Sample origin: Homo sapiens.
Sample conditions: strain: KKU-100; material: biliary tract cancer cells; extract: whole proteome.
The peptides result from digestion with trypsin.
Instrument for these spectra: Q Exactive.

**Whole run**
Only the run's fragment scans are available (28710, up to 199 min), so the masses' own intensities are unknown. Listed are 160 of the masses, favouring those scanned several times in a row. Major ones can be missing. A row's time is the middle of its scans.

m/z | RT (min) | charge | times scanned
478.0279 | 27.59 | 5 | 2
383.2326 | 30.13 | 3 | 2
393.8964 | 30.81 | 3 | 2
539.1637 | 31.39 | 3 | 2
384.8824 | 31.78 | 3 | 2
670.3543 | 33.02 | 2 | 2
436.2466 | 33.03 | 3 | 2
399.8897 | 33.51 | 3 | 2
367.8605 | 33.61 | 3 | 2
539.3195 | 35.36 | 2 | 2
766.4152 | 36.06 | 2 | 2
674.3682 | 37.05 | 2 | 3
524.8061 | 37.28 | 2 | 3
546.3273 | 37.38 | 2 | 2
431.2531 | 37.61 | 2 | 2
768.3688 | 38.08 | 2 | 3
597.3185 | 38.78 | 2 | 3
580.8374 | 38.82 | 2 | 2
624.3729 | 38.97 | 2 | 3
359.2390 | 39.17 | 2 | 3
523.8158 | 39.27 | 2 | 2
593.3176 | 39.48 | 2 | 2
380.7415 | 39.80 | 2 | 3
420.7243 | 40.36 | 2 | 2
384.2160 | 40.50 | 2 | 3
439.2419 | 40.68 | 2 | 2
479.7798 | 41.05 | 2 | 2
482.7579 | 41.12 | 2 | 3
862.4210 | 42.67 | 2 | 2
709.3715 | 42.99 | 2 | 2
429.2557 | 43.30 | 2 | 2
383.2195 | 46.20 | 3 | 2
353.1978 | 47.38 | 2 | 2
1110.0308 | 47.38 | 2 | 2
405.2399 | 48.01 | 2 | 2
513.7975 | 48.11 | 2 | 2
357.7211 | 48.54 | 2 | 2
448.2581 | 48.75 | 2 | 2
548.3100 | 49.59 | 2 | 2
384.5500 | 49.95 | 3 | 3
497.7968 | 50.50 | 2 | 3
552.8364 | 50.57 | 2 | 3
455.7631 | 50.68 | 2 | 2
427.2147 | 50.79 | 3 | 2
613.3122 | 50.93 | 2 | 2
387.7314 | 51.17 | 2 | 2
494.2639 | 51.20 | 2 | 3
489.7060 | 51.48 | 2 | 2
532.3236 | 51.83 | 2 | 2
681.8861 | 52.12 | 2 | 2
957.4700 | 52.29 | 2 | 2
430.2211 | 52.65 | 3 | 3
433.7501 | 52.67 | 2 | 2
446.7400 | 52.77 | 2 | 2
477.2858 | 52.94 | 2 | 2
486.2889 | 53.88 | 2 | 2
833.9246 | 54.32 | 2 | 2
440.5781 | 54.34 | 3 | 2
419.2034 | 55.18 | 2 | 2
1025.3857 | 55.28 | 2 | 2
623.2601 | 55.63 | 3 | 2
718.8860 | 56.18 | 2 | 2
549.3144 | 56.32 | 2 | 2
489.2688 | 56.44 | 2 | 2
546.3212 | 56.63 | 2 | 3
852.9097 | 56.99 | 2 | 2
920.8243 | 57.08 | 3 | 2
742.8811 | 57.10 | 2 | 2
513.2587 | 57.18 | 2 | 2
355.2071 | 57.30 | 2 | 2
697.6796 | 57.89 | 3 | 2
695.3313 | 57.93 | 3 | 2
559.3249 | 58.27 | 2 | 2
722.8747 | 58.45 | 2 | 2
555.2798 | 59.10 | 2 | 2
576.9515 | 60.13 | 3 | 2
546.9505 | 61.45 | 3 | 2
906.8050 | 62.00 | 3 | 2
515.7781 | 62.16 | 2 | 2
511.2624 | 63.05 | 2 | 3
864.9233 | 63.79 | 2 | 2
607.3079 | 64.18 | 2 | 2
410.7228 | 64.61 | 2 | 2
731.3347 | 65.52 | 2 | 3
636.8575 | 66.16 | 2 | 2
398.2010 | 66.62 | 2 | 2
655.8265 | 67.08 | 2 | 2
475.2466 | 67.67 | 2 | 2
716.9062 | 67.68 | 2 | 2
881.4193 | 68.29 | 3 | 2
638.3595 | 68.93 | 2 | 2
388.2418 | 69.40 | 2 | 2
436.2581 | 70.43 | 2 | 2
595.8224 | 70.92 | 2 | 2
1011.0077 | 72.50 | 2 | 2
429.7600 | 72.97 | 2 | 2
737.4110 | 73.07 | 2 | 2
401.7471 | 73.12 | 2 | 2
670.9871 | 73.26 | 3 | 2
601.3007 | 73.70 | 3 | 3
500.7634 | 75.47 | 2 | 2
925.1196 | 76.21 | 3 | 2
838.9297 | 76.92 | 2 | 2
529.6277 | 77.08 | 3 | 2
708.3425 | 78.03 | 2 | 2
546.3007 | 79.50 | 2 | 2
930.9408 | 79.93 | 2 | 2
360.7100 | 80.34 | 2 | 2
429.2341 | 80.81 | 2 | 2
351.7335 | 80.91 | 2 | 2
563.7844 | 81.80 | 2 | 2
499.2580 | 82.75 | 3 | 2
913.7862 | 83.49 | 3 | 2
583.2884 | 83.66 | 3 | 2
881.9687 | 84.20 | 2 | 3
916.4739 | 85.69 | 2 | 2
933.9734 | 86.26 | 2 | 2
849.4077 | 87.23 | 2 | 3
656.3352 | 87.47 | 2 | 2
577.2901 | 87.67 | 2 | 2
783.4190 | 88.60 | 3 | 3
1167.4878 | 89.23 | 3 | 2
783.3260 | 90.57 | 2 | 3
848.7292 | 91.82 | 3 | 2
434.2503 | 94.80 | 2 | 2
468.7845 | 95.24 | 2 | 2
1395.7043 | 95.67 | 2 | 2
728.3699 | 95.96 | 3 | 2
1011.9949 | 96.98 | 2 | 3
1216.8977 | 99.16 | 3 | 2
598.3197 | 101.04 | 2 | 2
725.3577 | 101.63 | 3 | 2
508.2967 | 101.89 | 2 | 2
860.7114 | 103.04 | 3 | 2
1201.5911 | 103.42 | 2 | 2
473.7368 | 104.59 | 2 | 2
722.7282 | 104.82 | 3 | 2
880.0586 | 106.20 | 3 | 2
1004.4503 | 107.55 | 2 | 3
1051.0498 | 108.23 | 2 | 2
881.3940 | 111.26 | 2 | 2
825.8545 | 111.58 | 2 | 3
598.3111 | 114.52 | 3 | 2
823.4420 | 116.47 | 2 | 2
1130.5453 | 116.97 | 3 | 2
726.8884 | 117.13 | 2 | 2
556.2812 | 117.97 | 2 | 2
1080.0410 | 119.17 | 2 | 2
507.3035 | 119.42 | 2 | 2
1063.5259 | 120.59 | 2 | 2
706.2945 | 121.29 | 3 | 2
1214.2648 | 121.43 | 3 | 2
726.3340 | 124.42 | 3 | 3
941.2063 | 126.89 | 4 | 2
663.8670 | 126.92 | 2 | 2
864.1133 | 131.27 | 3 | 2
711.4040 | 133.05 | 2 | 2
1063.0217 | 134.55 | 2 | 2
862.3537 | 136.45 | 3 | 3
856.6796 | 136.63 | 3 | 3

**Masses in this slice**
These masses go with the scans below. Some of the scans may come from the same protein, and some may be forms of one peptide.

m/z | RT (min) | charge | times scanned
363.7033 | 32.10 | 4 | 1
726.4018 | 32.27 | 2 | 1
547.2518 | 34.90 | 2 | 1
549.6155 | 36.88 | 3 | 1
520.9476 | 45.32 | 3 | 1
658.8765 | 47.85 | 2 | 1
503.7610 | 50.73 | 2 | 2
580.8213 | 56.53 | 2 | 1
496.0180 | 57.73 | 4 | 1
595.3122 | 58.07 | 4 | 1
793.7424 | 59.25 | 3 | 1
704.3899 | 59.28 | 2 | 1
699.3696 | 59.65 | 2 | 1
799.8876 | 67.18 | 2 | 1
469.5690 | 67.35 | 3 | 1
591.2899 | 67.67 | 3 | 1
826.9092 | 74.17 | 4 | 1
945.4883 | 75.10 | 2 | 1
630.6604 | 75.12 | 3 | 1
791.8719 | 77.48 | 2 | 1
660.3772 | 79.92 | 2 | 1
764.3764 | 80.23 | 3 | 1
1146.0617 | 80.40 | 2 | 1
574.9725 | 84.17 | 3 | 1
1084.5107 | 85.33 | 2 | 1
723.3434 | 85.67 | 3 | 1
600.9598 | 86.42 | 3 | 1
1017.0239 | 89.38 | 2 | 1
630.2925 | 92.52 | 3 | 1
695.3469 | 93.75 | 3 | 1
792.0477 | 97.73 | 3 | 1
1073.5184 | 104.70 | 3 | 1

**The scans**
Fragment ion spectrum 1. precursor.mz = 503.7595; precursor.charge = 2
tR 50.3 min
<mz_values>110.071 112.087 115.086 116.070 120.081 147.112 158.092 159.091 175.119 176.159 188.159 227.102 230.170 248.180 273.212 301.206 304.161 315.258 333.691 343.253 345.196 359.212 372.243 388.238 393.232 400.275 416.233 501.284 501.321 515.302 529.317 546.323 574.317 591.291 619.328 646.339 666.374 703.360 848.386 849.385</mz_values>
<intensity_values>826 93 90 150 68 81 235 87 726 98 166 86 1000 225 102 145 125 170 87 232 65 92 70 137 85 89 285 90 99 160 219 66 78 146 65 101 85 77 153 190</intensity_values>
Best match: [TMT6plex]-ADVMADR
Chance of being right: 90%
From: NAD-dependent protein deacetylase sirtuin-3, mitochondrial (SIRT3, Q9NTG7)
Ion assignments:
112.087 R-NH3 immonium
158.092 y1-NH3
175.119 y1
230.170 whole tag
273.212 a1
301.206 b1
388.238 a2
416.233 b2
515.302 b3
591.291 y5
646.339 b4

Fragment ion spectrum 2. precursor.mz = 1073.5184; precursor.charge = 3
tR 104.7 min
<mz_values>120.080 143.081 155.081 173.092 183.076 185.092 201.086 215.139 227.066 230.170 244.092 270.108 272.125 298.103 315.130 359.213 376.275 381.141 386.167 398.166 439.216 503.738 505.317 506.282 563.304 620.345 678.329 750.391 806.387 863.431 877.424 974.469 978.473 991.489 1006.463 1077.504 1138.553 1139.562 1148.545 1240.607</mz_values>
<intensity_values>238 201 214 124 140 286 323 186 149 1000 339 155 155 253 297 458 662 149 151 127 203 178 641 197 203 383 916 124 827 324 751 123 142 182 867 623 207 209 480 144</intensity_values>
Best match: [TMT6plex]-EFGDQAEAAQDATLTTTTFQNEDEK[TMT6plex]
Chance of being right: 99%
From: Condensin complex subunit 3 (NCAPG, Q9BPX3)
Ion assignments:
120.080 F immonium
143.081 internal-AA
155.081 internal-AT-H2O
173.092 internal-AT
183.076 internal-AE-H2O
201.086 internal-AE
215.139 internal-TL
230.170 whole tag
244.092 internal-DQ
272.125 internal-AEA
315.130 internal-DQA
359.213 b1
376.275 y1
386.167 internal-AAQD
505.317 y2
506.282 b2
563.304 b3
620.345 y3
678.329 b4
806.387 b5
863.431 y5
877.424 b6
974.469 y6-NH3
978.473 a7
991.489 y6
1006.463 b7
1077.504 b8
1138.553 y7
1139.562 y7 13C
1148.545 b9

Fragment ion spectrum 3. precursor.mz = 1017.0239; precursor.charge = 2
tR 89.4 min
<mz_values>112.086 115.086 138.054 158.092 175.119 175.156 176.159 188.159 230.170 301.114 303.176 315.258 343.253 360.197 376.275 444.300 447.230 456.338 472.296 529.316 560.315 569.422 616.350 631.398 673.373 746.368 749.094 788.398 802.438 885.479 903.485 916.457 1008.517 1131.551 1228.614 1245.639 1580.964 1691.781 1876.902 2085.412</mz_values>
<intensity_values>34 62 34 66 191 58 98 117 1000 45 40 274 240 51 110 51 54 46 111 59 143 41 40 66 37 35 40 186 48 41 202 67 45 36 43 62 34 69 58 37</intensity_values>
Best match: [TMT6plex]-IEGSGDQVDTLELSGGAR
Chance of being right: 99%
From: Dynamin-2 (DNM2, P50570)
Ion assignments:
112.086 R-NH3 immonium
158.092 y1-NH3
175.119 y1
230.170 whole tag
301.114 internal-GDQ
303.176 y3
315.258 a1
343.253 b1
360.197 y4
444.300 a2
447.230 y5
472.296 b2
529.316 b3
560.315 y6
616.350 b4
673.373 b5
788.398 b6
802.438 y8
885.479 y9-H2O
903.485 y9
916.457 b7
1228.614 y12-NH3
1245.639 y12

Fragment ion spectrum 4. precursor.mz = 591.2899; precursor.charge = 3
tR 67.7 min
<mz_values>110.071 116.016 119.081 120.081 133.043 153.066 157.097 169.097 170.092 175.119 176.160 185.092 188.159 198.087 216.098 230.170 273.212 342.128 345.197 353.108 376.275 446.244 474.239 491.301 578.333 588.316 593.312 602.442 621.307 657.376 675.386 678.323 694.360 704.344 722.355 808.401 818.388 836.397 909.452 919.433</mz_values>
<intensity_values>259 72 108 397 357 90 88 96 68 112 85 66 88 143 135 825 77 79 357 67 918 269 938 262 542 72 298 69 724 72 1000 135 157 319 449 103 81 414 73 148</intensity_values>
Best match: [TMT6plex]-DEFTNTC[Carbamidomethyl]PSDK[TMT6plex]
Chance of being right: 99%
From: Chloride intracellular channel protein 4 (CLIC4, Q9Y696)
Ion assignments:
120.081 F immonium
133.043 C(cam) immonium
157.097 internal-PS-CO
185.092 internal-PS
198.087 internal-TN-H2O
216.098 internal-TN
230.170 whole tag
345.197 b1
376.275 y1
446.244 a2
474.239 b2
491.301 y2
578.333 y3
593.312 a3
621.307 b3
657.376 y4-H2O
675.386 y4
694.360 a4
704.344 b4-H2O
722.355 b4
808.401 a5
818.388 b5-H2O
836.397 b5
919.433 b6-H2O

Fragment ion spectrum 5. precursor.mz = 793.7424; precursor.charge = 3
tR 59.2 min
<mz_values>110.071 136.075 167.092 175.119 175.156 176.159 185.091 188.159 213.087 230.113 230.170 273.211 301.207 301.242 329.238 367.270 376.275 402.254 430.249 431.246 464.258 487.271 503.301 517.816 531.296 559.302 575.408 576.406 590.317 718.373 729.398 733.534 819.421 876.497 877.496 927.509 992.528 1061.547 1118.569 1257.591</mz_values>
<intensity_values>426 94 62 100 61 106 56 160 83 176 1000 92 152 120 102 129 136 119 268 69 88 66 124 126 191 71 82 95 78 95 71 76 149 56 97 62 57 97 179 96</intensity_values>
Best match: [TMT6plex]-AETPTAAEDDN[Deamidated]EGDK[TMT6plex]K[TMT6plex]
Chance of being right: 85%
From: Eukaryotic translation initiation factor 5B (EIF5B, O60841)
Ion assignments:
230.170 whole tag
273.211 a1
301.207 b1
367.270 y2^2
376.275 y1
402.254 a2
430.249 b2
503.301 a3
517.816 y5^2
531.296 b3
729.398 b5
733.534 y2

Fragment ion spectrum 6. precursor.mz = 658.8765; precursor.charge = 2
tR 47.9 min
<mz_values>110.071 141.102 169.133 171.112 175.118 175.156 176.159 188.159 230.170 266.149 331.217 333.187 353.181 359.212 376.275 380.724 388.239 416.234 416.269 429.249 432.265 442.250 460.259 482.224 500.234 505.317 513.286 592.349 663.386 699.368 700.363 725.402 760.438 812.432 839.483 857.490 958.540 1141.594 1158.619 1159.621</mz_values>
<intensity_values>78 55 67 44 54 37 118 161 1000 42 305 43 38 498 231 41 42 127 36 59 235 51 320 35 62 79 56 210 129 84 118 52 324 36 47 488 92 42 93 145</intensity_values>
Best match: [TMT6plex]-ETPPASEK[TMT6plex]
Chance of being right: 99%
From: 5-aminolevulinate synthase, non-specific, mitochondrial (ALAS1, P13196)
Ion assignments:
230.170 whole tag
266.149 internal-PPA
331.217 a1
353.181 internal-PPAS
359.212 b1
376.275 y1
380.724 y5^2
429.249 y6^2
432.265 a2
442.250 b2-H2O
460.259 b2
482.224 internal-PPASE
505.317 y2
592.349 y3
663.386 y4
725.402 b5
760.438 y5
812.432 b6
839.483 y6-H2O
857.490 y6
958.540 y7

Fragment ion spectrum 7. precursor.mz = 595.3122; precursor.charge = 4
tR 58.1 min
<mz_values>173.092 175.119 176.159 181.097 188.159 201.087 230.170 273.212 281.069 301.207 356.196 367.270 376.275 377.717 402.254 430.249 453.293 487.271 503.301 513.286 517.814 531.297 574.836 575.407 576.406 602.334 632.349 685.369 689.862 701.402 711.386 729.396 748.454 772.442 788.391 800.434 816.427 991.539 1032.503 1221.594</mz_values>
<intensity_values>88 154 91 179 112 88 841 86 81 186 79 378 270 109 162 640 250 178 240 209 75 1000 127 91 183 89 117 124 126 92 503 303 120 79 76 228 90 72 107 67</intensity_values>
Compared with scan 5, the neutral mass is about 0.99 Da lighter. Recurring here: scan 5's b1, b2, b3, b5, y1, y2^2 and y5^2.
Best match: [TMT6plex]-AETPTAAEDDNEGDK[TMT6plex]K[TMT6plex]
Chance of being right: 99%
From: Eukaryotic translation initiation factor 5B (EIF5B, O60841)
Ion assignments:
173.092 internal-TA
201.087 internal-AE
230.170 whole tag
273.212 a1
301.207 b1
367.270 y2^2
376.275 y1
402.254 a2
430.249 b2
453.293 y4^2
503.301 a3
513.286 b3-H2O
517.814 y5^2
531.297 b3
574.836 y6^2
632.349 y7^2
689.862 y8^2
701.402 a5
711.386 b5-H2O
729.396 b5
772.442 a6
800.434 b6

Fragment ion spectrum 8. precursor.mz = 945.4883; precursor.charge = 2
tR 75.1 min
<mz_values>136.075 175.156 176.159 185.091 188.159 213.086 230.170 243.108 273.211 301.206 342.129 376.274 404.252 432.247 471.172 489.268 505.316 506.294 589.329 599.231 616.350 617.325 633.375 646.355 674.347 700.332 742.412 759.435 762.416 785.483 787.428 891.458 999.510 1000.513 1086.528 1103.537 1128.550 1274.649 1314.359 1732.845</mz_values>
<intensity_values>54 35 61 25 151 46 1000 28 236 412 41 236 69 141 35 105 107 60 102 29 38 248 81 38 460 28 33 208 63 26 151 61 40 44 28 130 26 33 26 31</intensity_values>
Best match: [TMT6plex]-AMGQGLPDEEQEK[TMT6plex]
Chance of being right: 99%
From: Ribosomal biogenesis protein LAS1L (LAS1L, Q9Y4W2)
Ion assignments:
185.091 internal-PD-CO
213.086 internal-PD
230.170 whole tag
243.108 internal-GQG
273.211 a1
301.206 b1
342.129 internal-PDE
376.274 y1
404.252 a2
432.247 b2
471.172 internal-PDEE
489.268 b3
505.316 y2
589.329 a4
599.231 internal-PDEEQ
616.350 y3-NH3
617.325 b4
633.375 y3
646.355 a5
674.347 b5
759.435 a6
762.416 y4
787.428 b6
891.458 y5
999.510 b8
1000.513 b8 13C
1103.537 y7
1128.550 b9

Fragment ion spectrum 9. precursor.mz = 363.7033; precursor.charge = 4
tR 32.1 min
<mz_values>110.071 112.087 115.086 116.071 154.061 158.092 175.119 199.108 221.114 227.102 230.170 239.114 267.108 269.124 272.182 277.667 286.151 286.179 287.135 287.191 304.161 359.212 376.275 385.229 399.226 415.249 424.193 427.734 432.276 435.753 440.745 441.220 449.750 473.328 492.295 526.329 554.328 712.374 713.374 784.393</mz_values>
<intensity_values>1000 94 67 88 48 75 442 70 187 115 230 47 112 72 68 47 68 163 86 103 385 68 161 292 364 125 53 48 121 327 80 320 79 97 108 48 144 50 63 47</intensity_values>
Best match: [TMT6plex]-GQRPETLHER
Chance of being right: 99%
From: Sigma intracellular receptor 2 (TMEM97, Q5BJF2)
Ion assignments:
110.071 H immonium
112.087 R-NH3 immonium
158.092 y1-NH3
175.119 y1
199.108 internal-PE-CO
221.114 y3^2
227.102 internal-PE
230.170 whole tag
239.114 internal-HE-CO
267.108 internal-HE
277.667 b3-NH3^2
286.151 y2-H2O
286.179 b3^2
287.135 y2-NH3
287.191 b1
304.161 y2
399.226 b5^2
415.249 b2
424.193 y3-NH3
440.745 b6-H2O^2
441.220 y3
449.750 b6^2
554.328 b3-NH3
784.393 y6

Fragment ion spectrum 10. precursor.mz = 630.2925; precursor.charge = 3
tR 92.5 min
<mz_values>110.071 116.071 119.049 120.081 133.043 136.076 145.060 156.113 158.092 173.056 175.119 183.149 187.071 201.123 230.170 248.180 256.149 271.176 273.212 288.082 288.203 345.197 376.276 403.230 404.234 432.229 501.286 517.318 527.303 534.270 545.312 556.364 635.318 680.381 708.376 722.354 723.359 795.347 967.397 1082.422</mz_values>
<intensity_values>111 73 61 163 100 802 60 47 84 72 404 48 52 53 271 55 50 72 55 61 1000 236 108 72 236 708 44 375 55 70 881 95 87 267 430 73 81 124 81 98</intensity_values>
Best match: [TMT6plex]-DSLYVDGDC[Carbamidomethyl]TMDIR
Chance of being right: 99%
From: Profilin-2 (PFN2, P35080)
Ion assignments:
133.043 C(cam) immonium
136.076 Y immonium
145.060 internal-DG-CO
158.092 y1-NH3
173.056 internal-DG
175.119 y1
201.123 internal-SL
230.170 whole tag
271.176 y2-NH3
288.082 internal-DGD
288.203 y2
345.197 b1
403.230 y3
404.234 a2
432.229 b2
517.318 a3
527.303 b3-H2O
534.270 y4
545.312 b3
635.318 y5
680.381 a4
708.376 b4
795.347 y6
967.397 y8
1082.422 y9

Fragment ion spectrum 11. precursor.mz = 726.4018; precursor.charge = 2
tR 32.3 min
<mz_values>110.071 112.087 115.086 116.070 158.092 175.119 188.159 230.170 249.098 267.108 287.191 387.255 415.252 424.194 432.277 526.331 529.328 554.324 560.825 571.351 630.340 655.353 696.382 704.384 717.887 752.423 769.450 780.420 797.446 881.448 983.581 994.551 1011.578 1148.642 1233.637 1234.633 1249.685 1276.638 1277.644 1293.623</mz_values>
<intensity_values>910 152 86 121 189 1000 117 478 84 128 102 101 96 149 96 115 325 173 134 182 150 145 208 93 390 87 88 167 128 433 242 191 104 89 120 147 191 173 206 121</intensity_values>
Same neutral mass as scan 9, in a different charge state and at about the same time. The peaks in common include that scan's b1, b2 and y1.
Best match: [TMT6plex]-GQRPETLHER
Chance of being right: 99%
From: Sigma intracellular receptor 2 (TMEM97, Q5BJF2)
Ion assignments:
110.071 H immonium
112.087 R-NH3 immonium
158.092 y1-NH3
175.119 y1
230.170 whole tag
249.098 internal-HE-H2O
267.108 internal-HE
287.191 b1
387.255 a2
415.252 b2
424.194 y3-NH3
554.324 b3-NH3
571.351 b3
630.340 b9-H2O^2
655.353 y5
717.887 prec-NH3^2
769.450 a5
780.420 b5-NH3
797.446 b5
881.448 y7
983.581 a7
994.551 b7-NH3
1011.578 b7
1148.642 b8

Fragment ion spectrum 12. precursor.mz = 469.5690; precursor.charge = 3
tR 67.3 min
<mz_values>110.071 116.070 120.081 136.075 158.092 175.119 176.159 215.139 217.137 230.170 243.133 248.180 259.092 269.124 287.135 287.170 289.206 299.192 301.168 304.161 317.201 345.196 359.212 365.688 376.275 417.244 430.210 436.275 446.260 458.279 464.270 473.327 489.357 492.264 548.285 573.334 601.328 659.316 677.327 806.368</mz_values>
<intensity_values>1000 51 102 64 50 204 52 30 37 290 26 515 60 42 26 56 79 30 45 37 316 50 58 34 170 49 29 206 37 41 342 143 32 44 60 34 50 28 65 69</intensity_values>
Best match: [TMT6plex]-SFHEEMLER
Chance of being right: 99%
From: eIF-2-alpha kinase GCN2 (EIF2AK4, Q9P2K8)
Ion assignments:
110.071 H immonium
120.081 F immonium
158.092 y1-NH3
175.119 y1
215.139 internal-LE-CO
230.170 whole tag
243.133 internal-LE
259.092 internal-EE
287.135 y2-NH3
289.206 a1
301.168 b3^2
304.161 y2
317.201 b1
365.688 b4^2
417.244 y3
430.210 b5^2
436.275 a2
446.260 b2-H2O
464.270 b2
548.285 y4
573.334 a3
601.328 b3
659.316 y5-H2O
677.327 y5
806.368 y6

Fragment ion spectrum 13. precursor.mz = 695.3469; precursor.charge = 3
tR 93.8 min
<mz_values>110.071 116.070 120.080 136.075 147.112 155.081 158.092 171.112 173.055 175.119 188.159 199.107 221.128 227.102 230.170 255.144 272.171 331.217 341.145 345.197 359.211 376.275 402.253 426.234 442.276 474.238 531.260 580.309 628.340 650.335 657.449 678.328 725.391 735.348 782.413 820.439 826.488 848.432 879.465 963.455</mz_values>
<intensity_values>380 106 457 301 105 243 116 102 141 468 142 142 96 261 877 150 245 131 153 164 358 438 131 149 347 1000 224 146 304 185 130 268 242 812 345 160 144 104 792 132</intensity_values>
Best match: [TMT6plex]-EN[Deamidated]GFGLDGGQPGPGEGLPR
Chance of being right: 99%
From: Transcription factor RelB (RELB, Q01201)
Ion assignments:
120.080 F immonium
155.081 internal-PG
158.092 y1-NH3
171.112 internal-GL
173.055 internal-N[Deamidated]G
175.119 y1
230.170 whole tag
255.144 y2-NH3
272.171 y2
331.217 a1
341.145 internal-GPGE
359.211 b1
442.276 y4
474.238 b2
531.260 b3
628.340 y6
650.335 a4
678.328 b4
725.391 y7
735.348 b5
782.413 y8
820.439 a6
848.432 b6
879.465 y9
963.455 b7

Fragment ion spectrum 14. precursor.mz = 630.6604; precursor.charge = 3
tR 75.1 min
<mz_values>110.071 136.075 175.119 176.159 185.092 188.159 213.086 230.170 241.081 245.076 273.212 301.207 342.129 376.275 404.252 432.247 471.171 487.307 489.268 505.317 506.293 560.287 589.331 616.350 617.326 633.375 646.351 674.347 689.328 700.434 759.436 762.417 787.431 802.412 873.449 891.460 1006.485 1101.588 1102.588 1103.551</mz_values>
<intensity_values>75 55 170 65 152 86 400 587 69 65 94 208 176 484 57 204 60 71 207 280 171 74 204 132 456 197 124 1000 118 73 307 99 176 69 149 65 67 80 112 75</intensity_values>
Same neutral mass as scan 8, in a different charge state and at about the same time. Recurring here: that scan's b4, b5, b6, y1, y2, y3, y4 and y5.
Best match: [TMT6plex]-AMGQGLPDEEQEK[TMT6plex]
Chance of being right: 99%
From: Ribosomal biogenesis protein LAS1L (LAS1L, Q9Y4W2)
Ion assignments:
185.092 internal-PD-CO
213.086 internal-PD
230.170 whole tag
245.076 internal-DE
273.212 a1
301.207 b1
342.129 internal-PDE
376.275 y1
404.252 a2
432.247 b2
471.171 internal-PDEE
487.307 y2-H2O
489.268 b3
505.317 y2
589.331 a4
616.350 y3-NH3
617.326 b4
633.375 y3
646.351 a5
674.347 b5
759.436 a6
762.417 y4
787.431 b6
873.449 y5-H2O
891.460 y5
1006.485 y6
Apparently also in the isolation window: [TMT6plex]-QSDELALVR (2+, m/z 630.36): y1 175.119, b3 560.287, b4 689.328, y6 700.434, b5 802.412

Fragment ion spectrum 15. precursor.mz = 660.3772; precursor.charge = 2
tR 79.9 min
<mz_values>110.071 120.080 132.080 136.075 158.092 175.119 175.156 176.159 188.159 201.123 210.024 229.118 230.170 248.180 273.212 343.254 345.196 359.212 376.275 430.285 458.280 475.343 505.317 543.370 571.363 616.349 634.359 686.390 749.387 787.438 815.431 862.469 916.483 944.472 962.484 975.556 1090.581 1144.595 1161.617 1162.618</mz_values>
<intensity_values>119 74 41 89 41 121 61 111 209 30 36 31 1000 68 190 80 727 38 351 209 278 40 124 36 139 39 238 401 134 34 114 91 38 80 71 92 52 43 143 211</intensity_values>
Best match: [TMT6plex]-DILDEEK[TMT6plex]
Chance of being right: 99%
From: HEAT repeat-containing protein 1 (HEATR1, Q9H583)
Ion assignments:
201.123 internal-LD-CO
229.118 internal-LD
230.170 whole tag
345.196 b1
376.275 y1
430.285 a2
458.280 b2
505.317 y2
543.370 a3
571.363 b3
616.349 y3-H2O
634.359 y3
686.390 b4
749.387 y4
787.438 a5
815.431 b5
862.469 y5
916.483 a6
944.472 b6
975.556 y6

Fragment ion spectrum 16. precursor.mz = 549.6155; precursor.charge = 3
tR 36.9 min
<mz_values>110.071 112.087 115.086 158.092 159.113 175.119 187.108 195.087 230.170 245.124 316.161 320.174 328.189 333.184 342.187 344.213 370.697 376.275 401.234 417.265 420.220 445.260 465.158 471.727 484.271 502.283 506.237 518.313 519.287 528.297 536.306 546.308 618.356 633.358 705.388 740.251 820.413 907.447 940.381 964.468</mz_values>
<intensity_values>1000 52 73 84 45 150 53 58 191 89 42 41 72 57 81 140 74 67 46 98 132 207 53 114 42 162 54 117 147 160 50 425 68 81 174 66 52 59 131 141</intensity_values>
Best match: [TMT6plex]-NTTHGSDSVVSASR
Chance of being right: 99%
From: Nucleoside diphosphate kinase 6 (NME6, O75414)
Ion assignments:
110.071 H immonium
112.087 R-NH3 immonium
158.092 y1-NH3
159.113 internal-SV-CO
175.119 y1
187.108 internal-SV
195.087 internal-HG
230.170 whole tag
245.124 y2-NH3
316.161 y3-NH3
333.184 y3
342.187 b4^2
344.213 b1
370.697 b5^2
417.265 a2
420.220 y4
445.260 b2
471.727 b7^2
506.237 b8-H2O^2
518.313 a3
519.287 y5
528.297 b3-H2O
546.308 b3
618.356 y6
705.388 y7
820.413 y8
907.447 y9
964.468 y10

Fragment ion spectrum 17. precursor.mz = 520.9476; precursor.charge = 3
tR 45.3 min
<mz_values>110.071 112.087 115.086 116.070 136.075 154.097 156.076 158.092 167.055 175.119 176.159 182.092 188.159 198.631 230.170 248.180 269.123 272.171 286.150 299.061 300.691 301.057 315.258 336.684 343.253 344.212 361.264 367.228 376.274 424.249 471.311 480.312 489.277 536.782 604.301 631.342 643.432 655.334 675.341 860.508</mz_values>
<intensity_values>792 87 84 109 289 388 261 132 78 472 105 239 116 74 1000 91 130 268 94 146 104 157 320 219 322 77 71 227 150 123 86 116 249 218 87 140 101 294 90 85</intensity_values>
Best match: [TMT6plex]-NRGDLTADSVQR
Chance of being right: 99%
From: Guided entry of tail-anchored proteins factor CAMLG (CAMLG, P49069)
Ion assignments:
112.087 R-NH3 immonium
158.092 y1-NH3
175.119 y1
230.170 whole tag
286.150 y2-NH3
336.684 b4^2
344.212 b1
489.277 y4
536.782 b8^2
604.301 y5
655.334 b4-NH3
675.341 y6

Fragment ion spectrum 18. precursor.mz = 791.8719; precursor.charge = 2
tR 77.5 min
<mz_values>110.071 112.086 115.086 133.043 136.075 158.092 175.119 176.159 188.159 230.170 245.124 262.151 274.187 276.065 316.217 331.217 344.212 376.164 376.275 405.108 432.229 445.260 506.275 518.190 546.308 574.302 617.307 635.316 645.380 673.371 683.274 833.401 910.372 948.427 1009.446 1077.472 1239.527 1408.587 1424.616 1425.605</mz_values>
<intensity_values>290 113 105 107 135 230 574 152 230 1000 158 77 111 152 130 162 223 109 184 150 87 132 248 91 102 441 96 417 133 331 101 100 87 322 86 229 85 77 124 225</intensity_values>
Best match: [TMT6plex]-NTEVC[Carbamidomethyl]DELMSR
Chance of being right: 99%
From: 5-aminolevulinate synthase, non-specific, mitochondrial (ALAS1, P13196)
Ion assignments:
112.086 R-NH3 immonium
133.043 C(cam) immonium
158.092 y1-NH3
175.119 y1
230.170 whole tag
245.124 y2-NH3
262.151 y2
276.065 internal-C[Carbamidomethyl]D
316.217 a1
344.212 b1
376.164 y3-NH3
405.108 internal-C[Carbamidomethyl]DE
445.260 b2
506.275 y4
518.190 internal-C[Carbamidomethyl]DEL
546.308 a3
574.302 b3
617.307 y5-H2O
635.316 y5
645.380 a4
673.371 b4
833.401 b5
910.372 y7
948.427 b6
1009.446 y8
1077.472 b7
1239.527 y10

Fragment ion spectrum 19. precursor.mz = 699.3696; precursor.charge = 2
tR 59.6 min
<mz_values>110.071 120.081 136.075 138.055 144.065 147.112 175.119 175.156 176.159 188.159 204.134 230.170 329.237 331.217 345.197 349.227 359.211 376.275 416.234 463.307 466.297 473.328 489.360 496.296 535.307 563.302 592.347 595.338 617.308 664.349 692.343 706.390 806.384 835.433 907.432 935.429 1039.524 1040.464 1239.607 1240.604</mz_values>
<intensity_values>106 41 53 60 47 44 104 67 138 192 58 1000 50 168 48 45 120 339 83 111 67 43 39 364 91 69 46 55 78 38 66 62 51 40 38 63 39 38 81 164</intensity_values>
Best match: [TMT6plex]-EGFENESK[TMT6plex]
Chance of being right: 99%
From: Guanylate-binding protein 2 (GBP2, P32456)
Ion assignments:
120.081 F immonium
230.170 whole tag
331.217 a1
359.211 b1
376.275 y1
416.234 b2
463.307 y2
535.307 a3
563.302 b3
592.347 y3
664.349 a4
692.343 b4
706.390 y4
806.384 b5
835.433 y5
907.432 a6
935.429 b6
1039.524 y7

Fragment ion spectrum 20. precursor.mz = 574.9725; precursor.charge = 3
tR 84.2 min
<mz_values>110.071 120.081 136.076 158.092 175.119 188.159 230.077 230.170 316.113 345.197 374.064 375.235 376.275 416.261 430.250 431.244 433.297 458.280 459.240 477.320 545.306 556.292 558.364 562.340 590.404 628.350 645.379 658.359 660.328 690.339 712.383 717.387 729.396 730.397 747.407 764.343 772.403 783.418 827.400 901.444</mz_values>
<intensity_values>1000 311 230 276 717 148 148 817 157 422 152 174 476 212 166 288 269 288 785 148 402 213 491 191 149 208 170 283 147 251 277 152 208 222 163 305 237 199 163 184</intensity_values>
Best match: [TMT6plex]-NDPVGAIHN[Deamidated]AESLR
Chance of being right: 85%
From: Mitochondrial chaperone BCS1 (BCS1L, Q9Y276)
Ion assignments:
110.071 H immonium
158.092 y1-NH3
175.119 y1
230.170 whole tag
316.113 internal-N[Deamidated]AE
375.235 y3
431.244 a2
459.240 b2
556.292 b3
690.339 y6
712.383 b5
783.418 b6
827.400 y7

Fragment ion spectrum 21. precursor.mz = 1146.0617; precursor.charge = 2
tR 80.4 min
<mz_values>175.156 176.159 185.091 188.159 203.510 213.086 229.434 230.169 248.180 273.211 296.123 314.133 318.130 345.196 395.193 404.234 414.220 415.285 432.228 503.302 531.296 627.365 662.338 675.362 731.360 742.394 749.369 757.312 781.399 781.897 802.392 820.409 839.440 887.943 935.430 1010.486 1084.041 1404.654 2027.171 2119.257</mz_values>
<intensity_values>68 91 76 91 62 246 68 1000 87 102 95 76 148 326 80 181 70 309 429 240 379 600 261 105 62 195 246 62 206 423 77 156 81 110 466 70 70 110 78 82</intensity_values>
Best match: [TMT6plex]-DSVMSAN[Deamidated]GK[TMT6plex]PDPDTVPDS
Chance of being right: 99%
From: Large ribosomal subunit protein uL10m (MRPL10, Q7Z7H8)
Ion assignments:
185.091 internal-PD-CO
213.086 internal-PD
230.169 whole tag
296.123 internal-PDT-H2O
314.133 internal-PDT
318.130 y3
345.196 b1
404.234 a2
414.220 b2-H2O
415.285 internal-GK[TMT6plex]
432.228 b2
503.302 a3
531.296 b3
627.365 internal-N[Deamidated]GK[TMT6plex]P
662.338 b4
675.362 b9^2
731.360 b5-H2O
749.369 b5
781.399 b11^2
802.392 b6-H2O
820.409 b6
935.430 b7

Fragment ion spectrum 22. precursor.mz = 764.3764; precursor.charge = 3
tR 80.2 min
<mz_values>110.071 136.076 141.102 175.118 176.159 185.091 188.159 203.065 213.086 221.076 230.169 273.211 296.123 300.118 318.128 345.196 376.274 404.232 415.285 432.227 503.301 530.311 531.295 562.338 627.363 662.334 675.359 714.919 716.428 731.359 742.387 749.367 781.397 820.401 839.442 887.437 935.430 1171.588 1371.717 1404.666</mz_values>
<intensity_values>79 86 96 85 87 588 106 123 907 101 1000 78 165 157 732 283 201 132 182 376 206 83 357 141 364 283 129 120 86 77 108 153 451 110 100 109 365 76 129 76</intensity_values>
The same neutral mass as scan 21, at another charge and at about the same time. Shared peaks include that scan's b3, b4, b5, b6, b7, b9^2, b11^2 and y3.
Best match: [TMT6plex]-DSVMSAN[Deamidated]GK[TMT6plex]PDPDTVPDS
Chance of being right: 99%
From: Large ribosomal subunit protein uL10m (MRPL10, Q7Z7H8)
Ion assignments:
185.091 internal-PD-CO
203.065 y2-H2O
213.086 internal-PD
221.076 y2
230.169 whole tag
300.118 y3-H2O
318.128 y3
345.196 b1
404.232 a2
415.285 internal-GK[TMT6plex]
432.227 b2
503.301 a3
530.311 internal-N[Deamidated]GK[TMT6plex]
531.295 b3
627.363 internal-N[Deamidated]GK[TMT6plex]P
662.334 b4
675.359 b9^2
731.359 b5-H2O
749.367 b5
781.397 b11^2
820.401 b6
887.437 b13^2
935.430 b7

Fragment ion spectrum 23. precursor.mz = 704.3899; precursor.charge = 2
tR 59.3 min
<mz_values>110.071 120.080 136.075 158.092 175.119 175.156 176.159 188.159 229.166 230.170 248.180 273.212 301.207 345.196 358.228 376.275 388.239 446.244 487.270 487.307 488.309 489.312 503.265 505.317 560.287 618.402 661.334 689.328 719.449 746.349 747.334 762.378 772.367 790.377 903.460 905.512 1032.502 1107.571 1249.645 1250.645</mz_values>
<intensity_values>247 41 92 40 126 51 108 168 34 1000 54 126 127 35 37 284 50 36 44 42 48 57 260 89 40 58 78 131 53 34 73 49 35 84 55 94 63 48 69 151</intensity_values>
Best match: [TMT6plex]-ASN[Deamidated]GETLEK[TMT6plex]
Chance of being right: 99%
From: Migration and invasion enhancer 1 (MIEN1, Q9BRT3)
Ion assignments:
230.170 whole tag
273.212 a1
301.207 b1
376.275 y1
388.239 b2
487.307 y2-H2O
503.265 b3
505.317 y2
560.287 b4
618.402 y3
661.334 a5
689.328 b5
719.449 y4
762.378 a6
772.367 b6-H2O
790.377 b6
903.460 b7
905.512 y6
1032.502 b8
1107.571 y8

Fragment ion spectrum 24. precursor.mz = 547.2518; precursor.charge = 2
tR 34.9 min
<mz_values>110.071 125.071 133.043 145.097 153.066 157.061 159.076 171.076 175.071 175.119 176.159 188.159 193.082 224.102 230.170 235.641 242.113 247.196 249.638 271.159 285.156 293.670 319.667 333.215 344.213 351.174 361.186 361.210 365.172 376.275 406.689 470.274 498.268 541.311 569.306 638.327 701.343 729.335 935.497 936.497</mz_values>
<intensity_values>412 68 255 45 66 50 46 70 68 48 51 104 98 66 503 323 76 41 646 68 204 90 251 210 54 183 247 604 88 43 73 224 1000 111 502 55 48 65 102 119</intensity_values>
Best match: [TMT6plex]-MHAC[Carbamidomethyl]TASS
Chance of being right: 98%
From: Serine/threonine-protein kinase Nek7 (NEK7, Q8TDX7)
Ion assignments:
110.071 H immonium
133.043 C(cam) immonium
159.076 internal-AS
175.071 y2-H2O
193.082 y2
230.170 whole tag
333.215 a1
361.210 b1
406.689 b5-H2O^2
470.274 a2
498.268 b2
541.311 a3
569.306 b3
701.343 a4
729.335 b4

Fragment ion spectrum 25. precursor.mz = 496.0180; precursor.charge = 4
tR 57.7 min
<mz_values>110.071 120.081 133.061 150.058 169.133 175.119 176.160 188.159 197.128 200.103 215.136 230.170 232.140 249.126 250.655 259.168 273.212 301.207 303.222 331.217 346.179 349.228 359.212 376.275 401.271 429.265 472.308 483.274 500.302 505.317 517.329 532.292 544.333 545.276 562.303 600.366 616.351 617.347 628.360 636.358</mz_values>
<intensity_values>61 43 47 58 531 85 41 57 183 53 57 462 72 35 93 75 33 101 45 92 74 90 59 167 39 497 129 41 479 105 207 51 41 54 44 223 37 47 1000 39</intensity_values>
Best match: [TMT6plex]-EGEQK[TMT6plex]GEEMEK[TMT6plex]
Chance of being right: 90%
From: Sodium-dependent phosphate transporter 1 (SLC20A1, Q8WUM9)
Ion assignments:
230.170 whole tag
331.217 a1
359.212 b1
376.275 y1
505.317 y2
545.276 b3
636.358 y3

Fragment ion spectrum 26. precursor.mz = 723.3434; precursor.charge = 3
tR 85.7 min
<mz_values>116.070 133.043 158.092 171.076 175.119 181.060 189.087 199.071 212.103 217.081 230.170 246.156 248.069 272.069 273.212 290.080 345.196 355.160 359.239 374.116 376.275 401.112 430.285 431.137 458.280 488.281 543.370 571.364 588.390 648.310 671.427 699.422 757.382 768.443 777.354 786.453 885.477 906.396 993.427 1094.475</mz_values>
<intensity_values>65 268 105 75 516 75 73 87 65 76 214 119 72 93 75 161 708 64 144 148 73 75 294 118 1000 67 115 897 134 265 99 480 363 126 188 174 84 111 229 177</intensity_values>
Best match: [TMT6plex]-DILQSC[Carbamidomethyl]QTSEEC[Carbamidomethyl]ELAR
Chance of being right: 99%
From: Multiple inositol polyphosphate phosphatase 1 (MINPP1, Q9UNW1)
Ion assignments:
133.043 C(cam) immonium
158.092 y1-NH3
171.076 internal-TS-H2O
175.119 y1
189.087 internal-TS
199.071 internal-SE-H2O
217.081 internal-SE
230.170 whole tag
246.156 y2
248.069 internal-SC[Carbamidomethyl]
272.069 internal-EC[Carbamidomethyl]-H2O
290.080 internal-EC[Carbamidomethyl]
345.196 b1
359.239 y3
430.285 a2
458.280 b2
488.281 y4
543.370 a3
571.364 b3
648.310 y5
671.427 a4
699.422 b4
768.443 b5-H2O
777.354 y6
786.453 b5
906.396 y7
993.427 y8
1094.475 y9

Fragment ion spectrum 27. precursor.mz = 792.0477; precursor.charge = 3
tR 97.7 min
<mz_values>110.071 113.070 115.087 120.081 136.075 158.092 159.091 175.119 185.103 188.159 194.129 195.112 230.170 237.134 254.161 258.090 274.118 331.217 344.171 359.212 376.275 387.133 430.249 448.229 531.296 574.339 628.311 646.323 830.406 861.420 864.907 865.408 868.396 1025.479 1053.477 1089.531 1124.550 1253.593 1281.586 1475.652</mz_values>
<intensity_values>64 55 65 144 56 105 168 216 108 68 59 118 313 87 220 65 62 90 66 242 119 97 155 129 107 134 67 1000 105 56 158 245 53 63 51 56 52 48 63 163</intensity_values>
Best match: [TMT6plex]-EATDPRPC[Carbamidomethyl]EVENAVESWR
Chance of being right: 99%
From: F-actin-capping protein subunit alpha-2 (CAPZA2, P47755)
Ion assignments:
158.092 y1-NH3
159.091 W immonium
175.119 y1
230.170 whole tag
254.161 internal-PR
258.090 internal-PC[Carbamidomethyl]
274.118 internal-SW
331.217 a1
344.171 y2-NH3
359.212 b1
387.133 internal-PC[Carbamidomethyl]E
430.249 b2
448.229 y3
531.296 b3
628.311 b4-H2O
646.323 b4
861.420 y7
864.907 y14^2
865.408 y14^2 13C
1089.531 y9
1475.652 y12

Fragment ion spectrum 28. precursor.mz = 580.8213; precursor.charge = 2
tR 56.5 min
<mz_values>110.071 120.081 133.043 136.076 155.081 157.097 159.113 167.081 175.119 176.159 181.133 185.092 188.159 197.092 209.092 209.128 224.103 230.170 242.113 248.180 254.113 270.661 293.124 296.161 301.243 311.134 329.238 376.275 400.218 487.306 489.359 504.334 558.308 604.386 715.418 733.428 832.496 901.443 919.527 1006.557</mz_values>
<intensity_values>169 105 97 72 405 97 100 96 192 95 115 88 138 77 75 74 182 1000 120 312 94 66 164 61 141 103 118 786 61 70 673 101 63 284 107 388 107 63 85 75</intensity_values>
Best match: GPSSVEDIK[TMT6plex]
Chance of being right: 99%
From: Nucleophosmin (NPM1, P06748)
Ion assignments:
155.081 b2
157.097 internal-PS-CO
167.081 internal-PS-H2O
185.092 internal-PS
224.103 b3-H2O
230.170 whole tag
242.113 b3
311.134 b4-H2O
376.275 y1
489.359 y2
604.386 y3
715.418 y4-H2O
733.428 y4
832.496 y5
919.527 y6
1006.557 y7

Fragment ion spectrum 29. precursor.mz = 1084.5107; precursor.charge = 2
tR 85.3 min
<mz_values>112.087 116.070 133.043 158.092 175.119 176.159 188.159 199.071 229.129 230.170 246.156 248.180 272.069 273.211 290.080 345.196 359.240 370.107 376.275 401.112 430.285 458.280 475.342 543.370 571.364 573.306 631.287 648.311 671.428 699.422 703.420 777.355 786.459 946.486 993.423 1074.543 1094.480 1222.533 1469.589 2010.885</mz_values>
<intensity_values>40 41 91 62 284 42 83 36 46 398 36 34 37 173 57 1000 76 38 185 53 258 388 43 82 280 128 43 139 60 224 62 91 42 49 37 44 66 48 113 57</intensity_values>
Same neutral mass as scan 26, at another charge and at about the same time. The peaks in common include scan 26's b5, y1, y2, y3, y5, y6, y8 and y9.
Best match: [TMT6plex]-DILQSC[Carbamidomethyl]QTSEEC[Carbamidomethyl]ELAR
Chance of being right: 99%
From: Multiple inositol polyphosphate phosphatase 1 (MINPP1, Q9UNW1)
Ion assignments:
112.087 R-NH3 immonium
133.043 C(cam) immonium
158.092 y1-NH3
175.119 y1
229.129 y2-NH3
230.170 whole tag
246.156 y2
272.069 internal-EC[Carbamidomethyl]-H2O
290.080 internal-EC[Carbamidomethyl]
345.196 b1
359.240 y3
430.285 a2
458.280 b2
543.370 a3
571.364 b3
631.287 y5-NH3
648.311 y5
671.428 a4
699.422 b4
777.355 y6
786.459 b5
946.486 b6
993.423 y8
1074.543 b7
1094.480 y9
1222.533 y10
1469.589 y12

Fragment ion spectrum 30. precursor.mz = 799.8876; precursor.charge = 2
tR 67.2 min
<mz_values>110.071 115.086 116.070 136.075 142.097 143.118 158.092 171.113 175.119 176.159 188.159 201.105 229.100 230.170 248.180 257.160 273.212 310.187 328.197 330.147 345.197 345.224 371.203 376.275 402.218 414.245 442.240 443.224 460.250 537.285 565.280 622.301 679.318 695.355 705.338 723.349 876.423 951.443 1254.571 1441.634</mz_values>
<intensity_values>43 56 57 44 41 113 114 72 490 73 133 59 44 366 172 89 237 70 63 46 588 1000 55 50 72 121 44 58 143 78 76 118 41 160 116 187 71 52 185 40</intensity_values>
Best match: [TMT6plex]-N[Deamidated]GYGTPMTSN[Deamidated]AVR
Chance of being right: 99%
From: Junctional adhesion molecule A (F11R, Q9Y624)
Ion assignments:
136.075 Y immonium
143.118 internal-AV-CO
158.092 y1-NH3
171.113 internal-AV
175.119 y1
201.105 internal-PM-CO
229.100 internal-PM
230.170 whole tag
257.160 y2-NH3
328.197 y3-NH3
330.147 internal-TPM
345.197 b1
345.224 y3
402.218 b2
442.240 y4-H2O
443.224 y4-NH3
460.250 y4
537.285 a3
565.280 b3
622.301 b4
695.355 a5
705.338 b5-H2O
723.349 b5
876.423 y8
951.443 b7

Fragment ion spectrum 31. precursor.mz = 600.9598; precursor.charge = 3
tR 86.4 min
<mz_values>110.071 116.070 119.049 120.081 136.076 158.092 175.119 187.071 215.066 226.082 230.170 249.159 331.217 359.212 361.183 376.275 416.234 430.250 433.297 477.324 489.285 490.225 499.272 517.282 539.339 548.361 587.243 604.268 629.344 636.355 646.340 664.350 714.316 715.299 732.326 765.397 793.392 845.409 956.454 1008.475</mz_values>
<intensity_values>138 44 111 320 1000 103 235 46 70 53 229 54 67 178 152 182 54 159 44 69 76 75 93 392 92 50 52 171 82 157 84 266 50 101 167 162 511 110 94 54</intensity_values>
Best match: [TMT6plex]-EASFEYLQNEGER
Chance of being right: 99%
From: Acetyl-CoA carboxylase 1 (ACACA, Q13085) (or a close relative)
Ion assignments:
120.081 F immonium
136.076 Y immonium
158.092 y1-NH3
175.119 y1
187.071 internal-EG
230.170 whole tag
331.217 a1
359.212 b1
361.183 y3
430.250 b2
489.285 a3
490.225 y4
499.272 b3-H2O
517.282 b3
587.243 y5-NH3
604.268 y5
636.355 a4
646.340 b4-H2O
664.350 b4
714.316 y6-H2O
715.299 y6-NH3
732.326 y6
765.397 a5
793.392 b5
845.409 y7
956.454 b6
1008.475 y8

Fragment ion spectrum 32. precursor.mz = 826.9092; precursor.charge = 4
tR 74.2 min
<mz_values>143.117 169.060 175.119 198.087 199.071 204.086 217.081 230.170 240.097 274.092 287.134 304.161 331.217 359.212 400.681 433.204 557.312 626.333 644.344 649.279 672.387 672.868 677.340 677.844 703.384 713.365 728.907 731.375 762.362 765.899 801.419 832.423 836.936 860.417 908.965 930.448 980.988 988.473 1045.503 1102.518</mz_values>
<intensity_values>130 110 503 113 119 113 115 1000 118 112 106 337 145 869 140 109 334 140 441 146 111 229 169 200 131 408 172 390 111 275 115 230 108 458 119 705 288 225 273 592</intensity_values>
Best match: [TMT6plex]-EPTSSEQGGLEGSGSAAGEGK[TMT6plex]PALSEEER
Chance of being right: 99%
From: UBX domain-containing protein 1 (UBXN1, Q04323)
Ion assignments:
175.119 y1
199.071 internal-SE-H2O
217.081 internal-SE
230.170 whole tag
287.134 y2-NH3
304.161 y2
331.217 a1
359.212 b1
433.204 y3
557.312 b3
626.333 b4-H2O
644.344 b4
649.279 y5
672.868 y10^2
703.384 a5
713.365 b5-H2O
731.375 b5
762.362 y6
765.899 y12^2
801.419 y13^2
832.423 a6
836.936 y14^2
860.417 b6
908.965 y16^2
930.448 y8
980.988 y18^2
988.473 b7
1045.503 b8
1102.518 b9

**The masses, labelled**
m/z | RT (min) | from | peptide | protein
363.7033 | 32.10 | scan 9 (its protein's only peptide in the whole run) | [TMT6plex]-GQRPETLHER | TMEM97 (rests on one peptide)
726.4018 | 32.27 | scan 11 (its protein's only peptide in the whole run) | [TMT6plex]-GQRPETLHER | TMEM97 (rests on one peptide)
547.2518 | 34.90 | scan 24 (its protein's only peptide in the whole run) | [TMT6plex]-MHAC[Carbamidomethyl]TASS | NEK7 (rests on one peptide)
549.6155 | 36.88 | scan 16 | [TMT6plex]-NTTHGSDSVVSASR | NME6
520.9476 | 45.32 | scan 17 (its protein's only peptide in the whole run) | [TMT6plex]-NRGDLTADSVQR | CAMLG (rests on one peptide)
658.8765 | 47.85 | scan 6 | [TMT6plex]-ETPPASEK[TMT6plex] | ALAS1
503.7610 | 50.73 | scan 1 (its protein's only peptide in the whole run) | [TMT6plex]-ADVMADR | SIRT3 (rests on one peptide)
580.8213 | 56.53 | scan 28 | GPSSVEDIK[TMT6plex] | NPM1
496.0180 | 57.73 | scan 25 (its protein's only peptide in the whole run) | [TMT6plex]-EGEQK[TMT6plex]GEEMEK[TMT6plex] | SLC20A1 (rests on one peptide)
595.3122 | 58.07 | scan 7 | [TMT6plex]-AETPTAAEDDNEGDK[TMT6plex]K[TMT6plex] | EIF5B
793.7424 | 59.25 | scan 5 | [TMT6plex]-AETPTAAEDDN[Deamidated]EGDK[TMT6plex]K[TMT6plex] | EIF5B
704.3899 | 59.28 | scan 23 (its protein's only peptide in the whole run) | [TMT6plex]-ASN[Deamidated]GETLEK[TMT6plex] | MIEN1 (rests on one peptide)
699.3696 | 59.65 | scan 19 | [TMT6plex]-EGFENESK[TMT6plex] | GBP2
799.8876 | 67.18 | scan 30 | [TMT6plex]-N[Deamidated]GYGTPMTSN[Deamidated]AVR | F11R
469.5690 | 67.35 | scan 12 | [TMT6plex]-SFHEEMLER | EIF2AK4
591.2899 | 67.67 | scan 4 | [TMT6plex]-DEFTNTC[Carbamidomethyl]PSDK[TMT6plex] | CLIC4
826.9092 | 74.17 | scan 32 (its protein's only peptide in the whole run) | [TMT6plex]-EPTSSEQGGLEGSGSAAGEGK[TMT6plex]PALSEEER | UBXN1 (rests on one peptide)
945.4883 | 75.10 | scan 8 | [TMT6plex]-AMGQGLPDEEQEK[TMT6plex] | LAS1L
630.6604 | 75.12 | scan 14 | [TMT6plex]-AMGQGLPDEEQEK[TMT6plex] | LAS1L
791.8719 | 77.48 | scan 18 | [TMT6plex]-NTEVC[Carbamidomethyl]DELMSR | ALAS1
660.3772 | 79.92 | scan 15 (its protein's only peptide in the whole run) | [TMT6plex]-DILDEEK[TMT6plex] | HEATR1 (rests on one peptide)
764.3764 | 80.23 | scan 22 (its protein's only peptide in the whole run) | [TMT6plex]-DSVMSAN[Deamidated]GK[TMT6plex]PDPDTVPDS | MRPL10 (rests on one peptide)
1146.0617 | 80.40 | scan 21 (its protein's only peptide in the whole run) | [TMT6plex]-DSVMSAN[Deamidated]GK[TMT6plex]PDPDTVPDS | MRPL10 (rests on one peptide)
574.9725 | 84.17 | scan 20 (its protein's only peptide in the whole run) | [TMT6plex]-NDPVGAIHN[Deamidated]AESLR | BCS1L (rests on one peptide)
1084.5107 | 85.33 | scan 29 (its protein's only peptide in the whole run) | [TMT6plex]-DILQSC[Carbamidomethyl]QTSEEC[Carbamidomethyl]ELAR | MINPP1 (rests on one peptide)
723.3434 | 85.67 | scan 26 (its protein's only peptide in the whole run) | [TMT6plex]-DILQSC[Carbamidomethyl]QTSEEC[Carbamidomethyl]ELAR | MINPP1 (rests on one peptide)
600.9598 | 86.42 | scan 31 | [TMT6plex]-EASFEYLQNEGER | ACACA (or a close relative)
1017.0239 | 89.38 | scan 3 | [TMT6plex]-IEGSGDQVDTLELSGGAR | DNM2
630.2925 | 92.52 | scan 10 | [TMT6plex]-DSLYVDGDC[Carbamidomethyl]TMDIR | PFN2
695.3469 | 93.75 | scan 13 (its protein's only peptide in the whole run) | [TMT6plex]-EN[Deamidated]GFGLDGGQPGPGEGLPR | RELB (rests on one peptide)
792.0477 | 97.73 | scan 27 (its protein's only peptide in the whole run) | [TMT6plex]-EATDPRPC[Carbamidomethyl]EVENAVESWR | CAPZA2 (rests on one peptide)
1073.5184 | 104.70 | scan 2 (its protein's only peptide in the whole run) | [TMT6plex]-EFGDQAEAAQDATLTTTTFQNEDEK[TMT6plex] | NCAPG (rests on one peptide)

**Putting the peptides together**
- Scans 6 and 18: 2 peptides of 5-aminolevulinate synthase, non-specific, mitochondrial (ALAS1, P13196). These scans cover residues 60-67 and 540-550 of its 640 residues.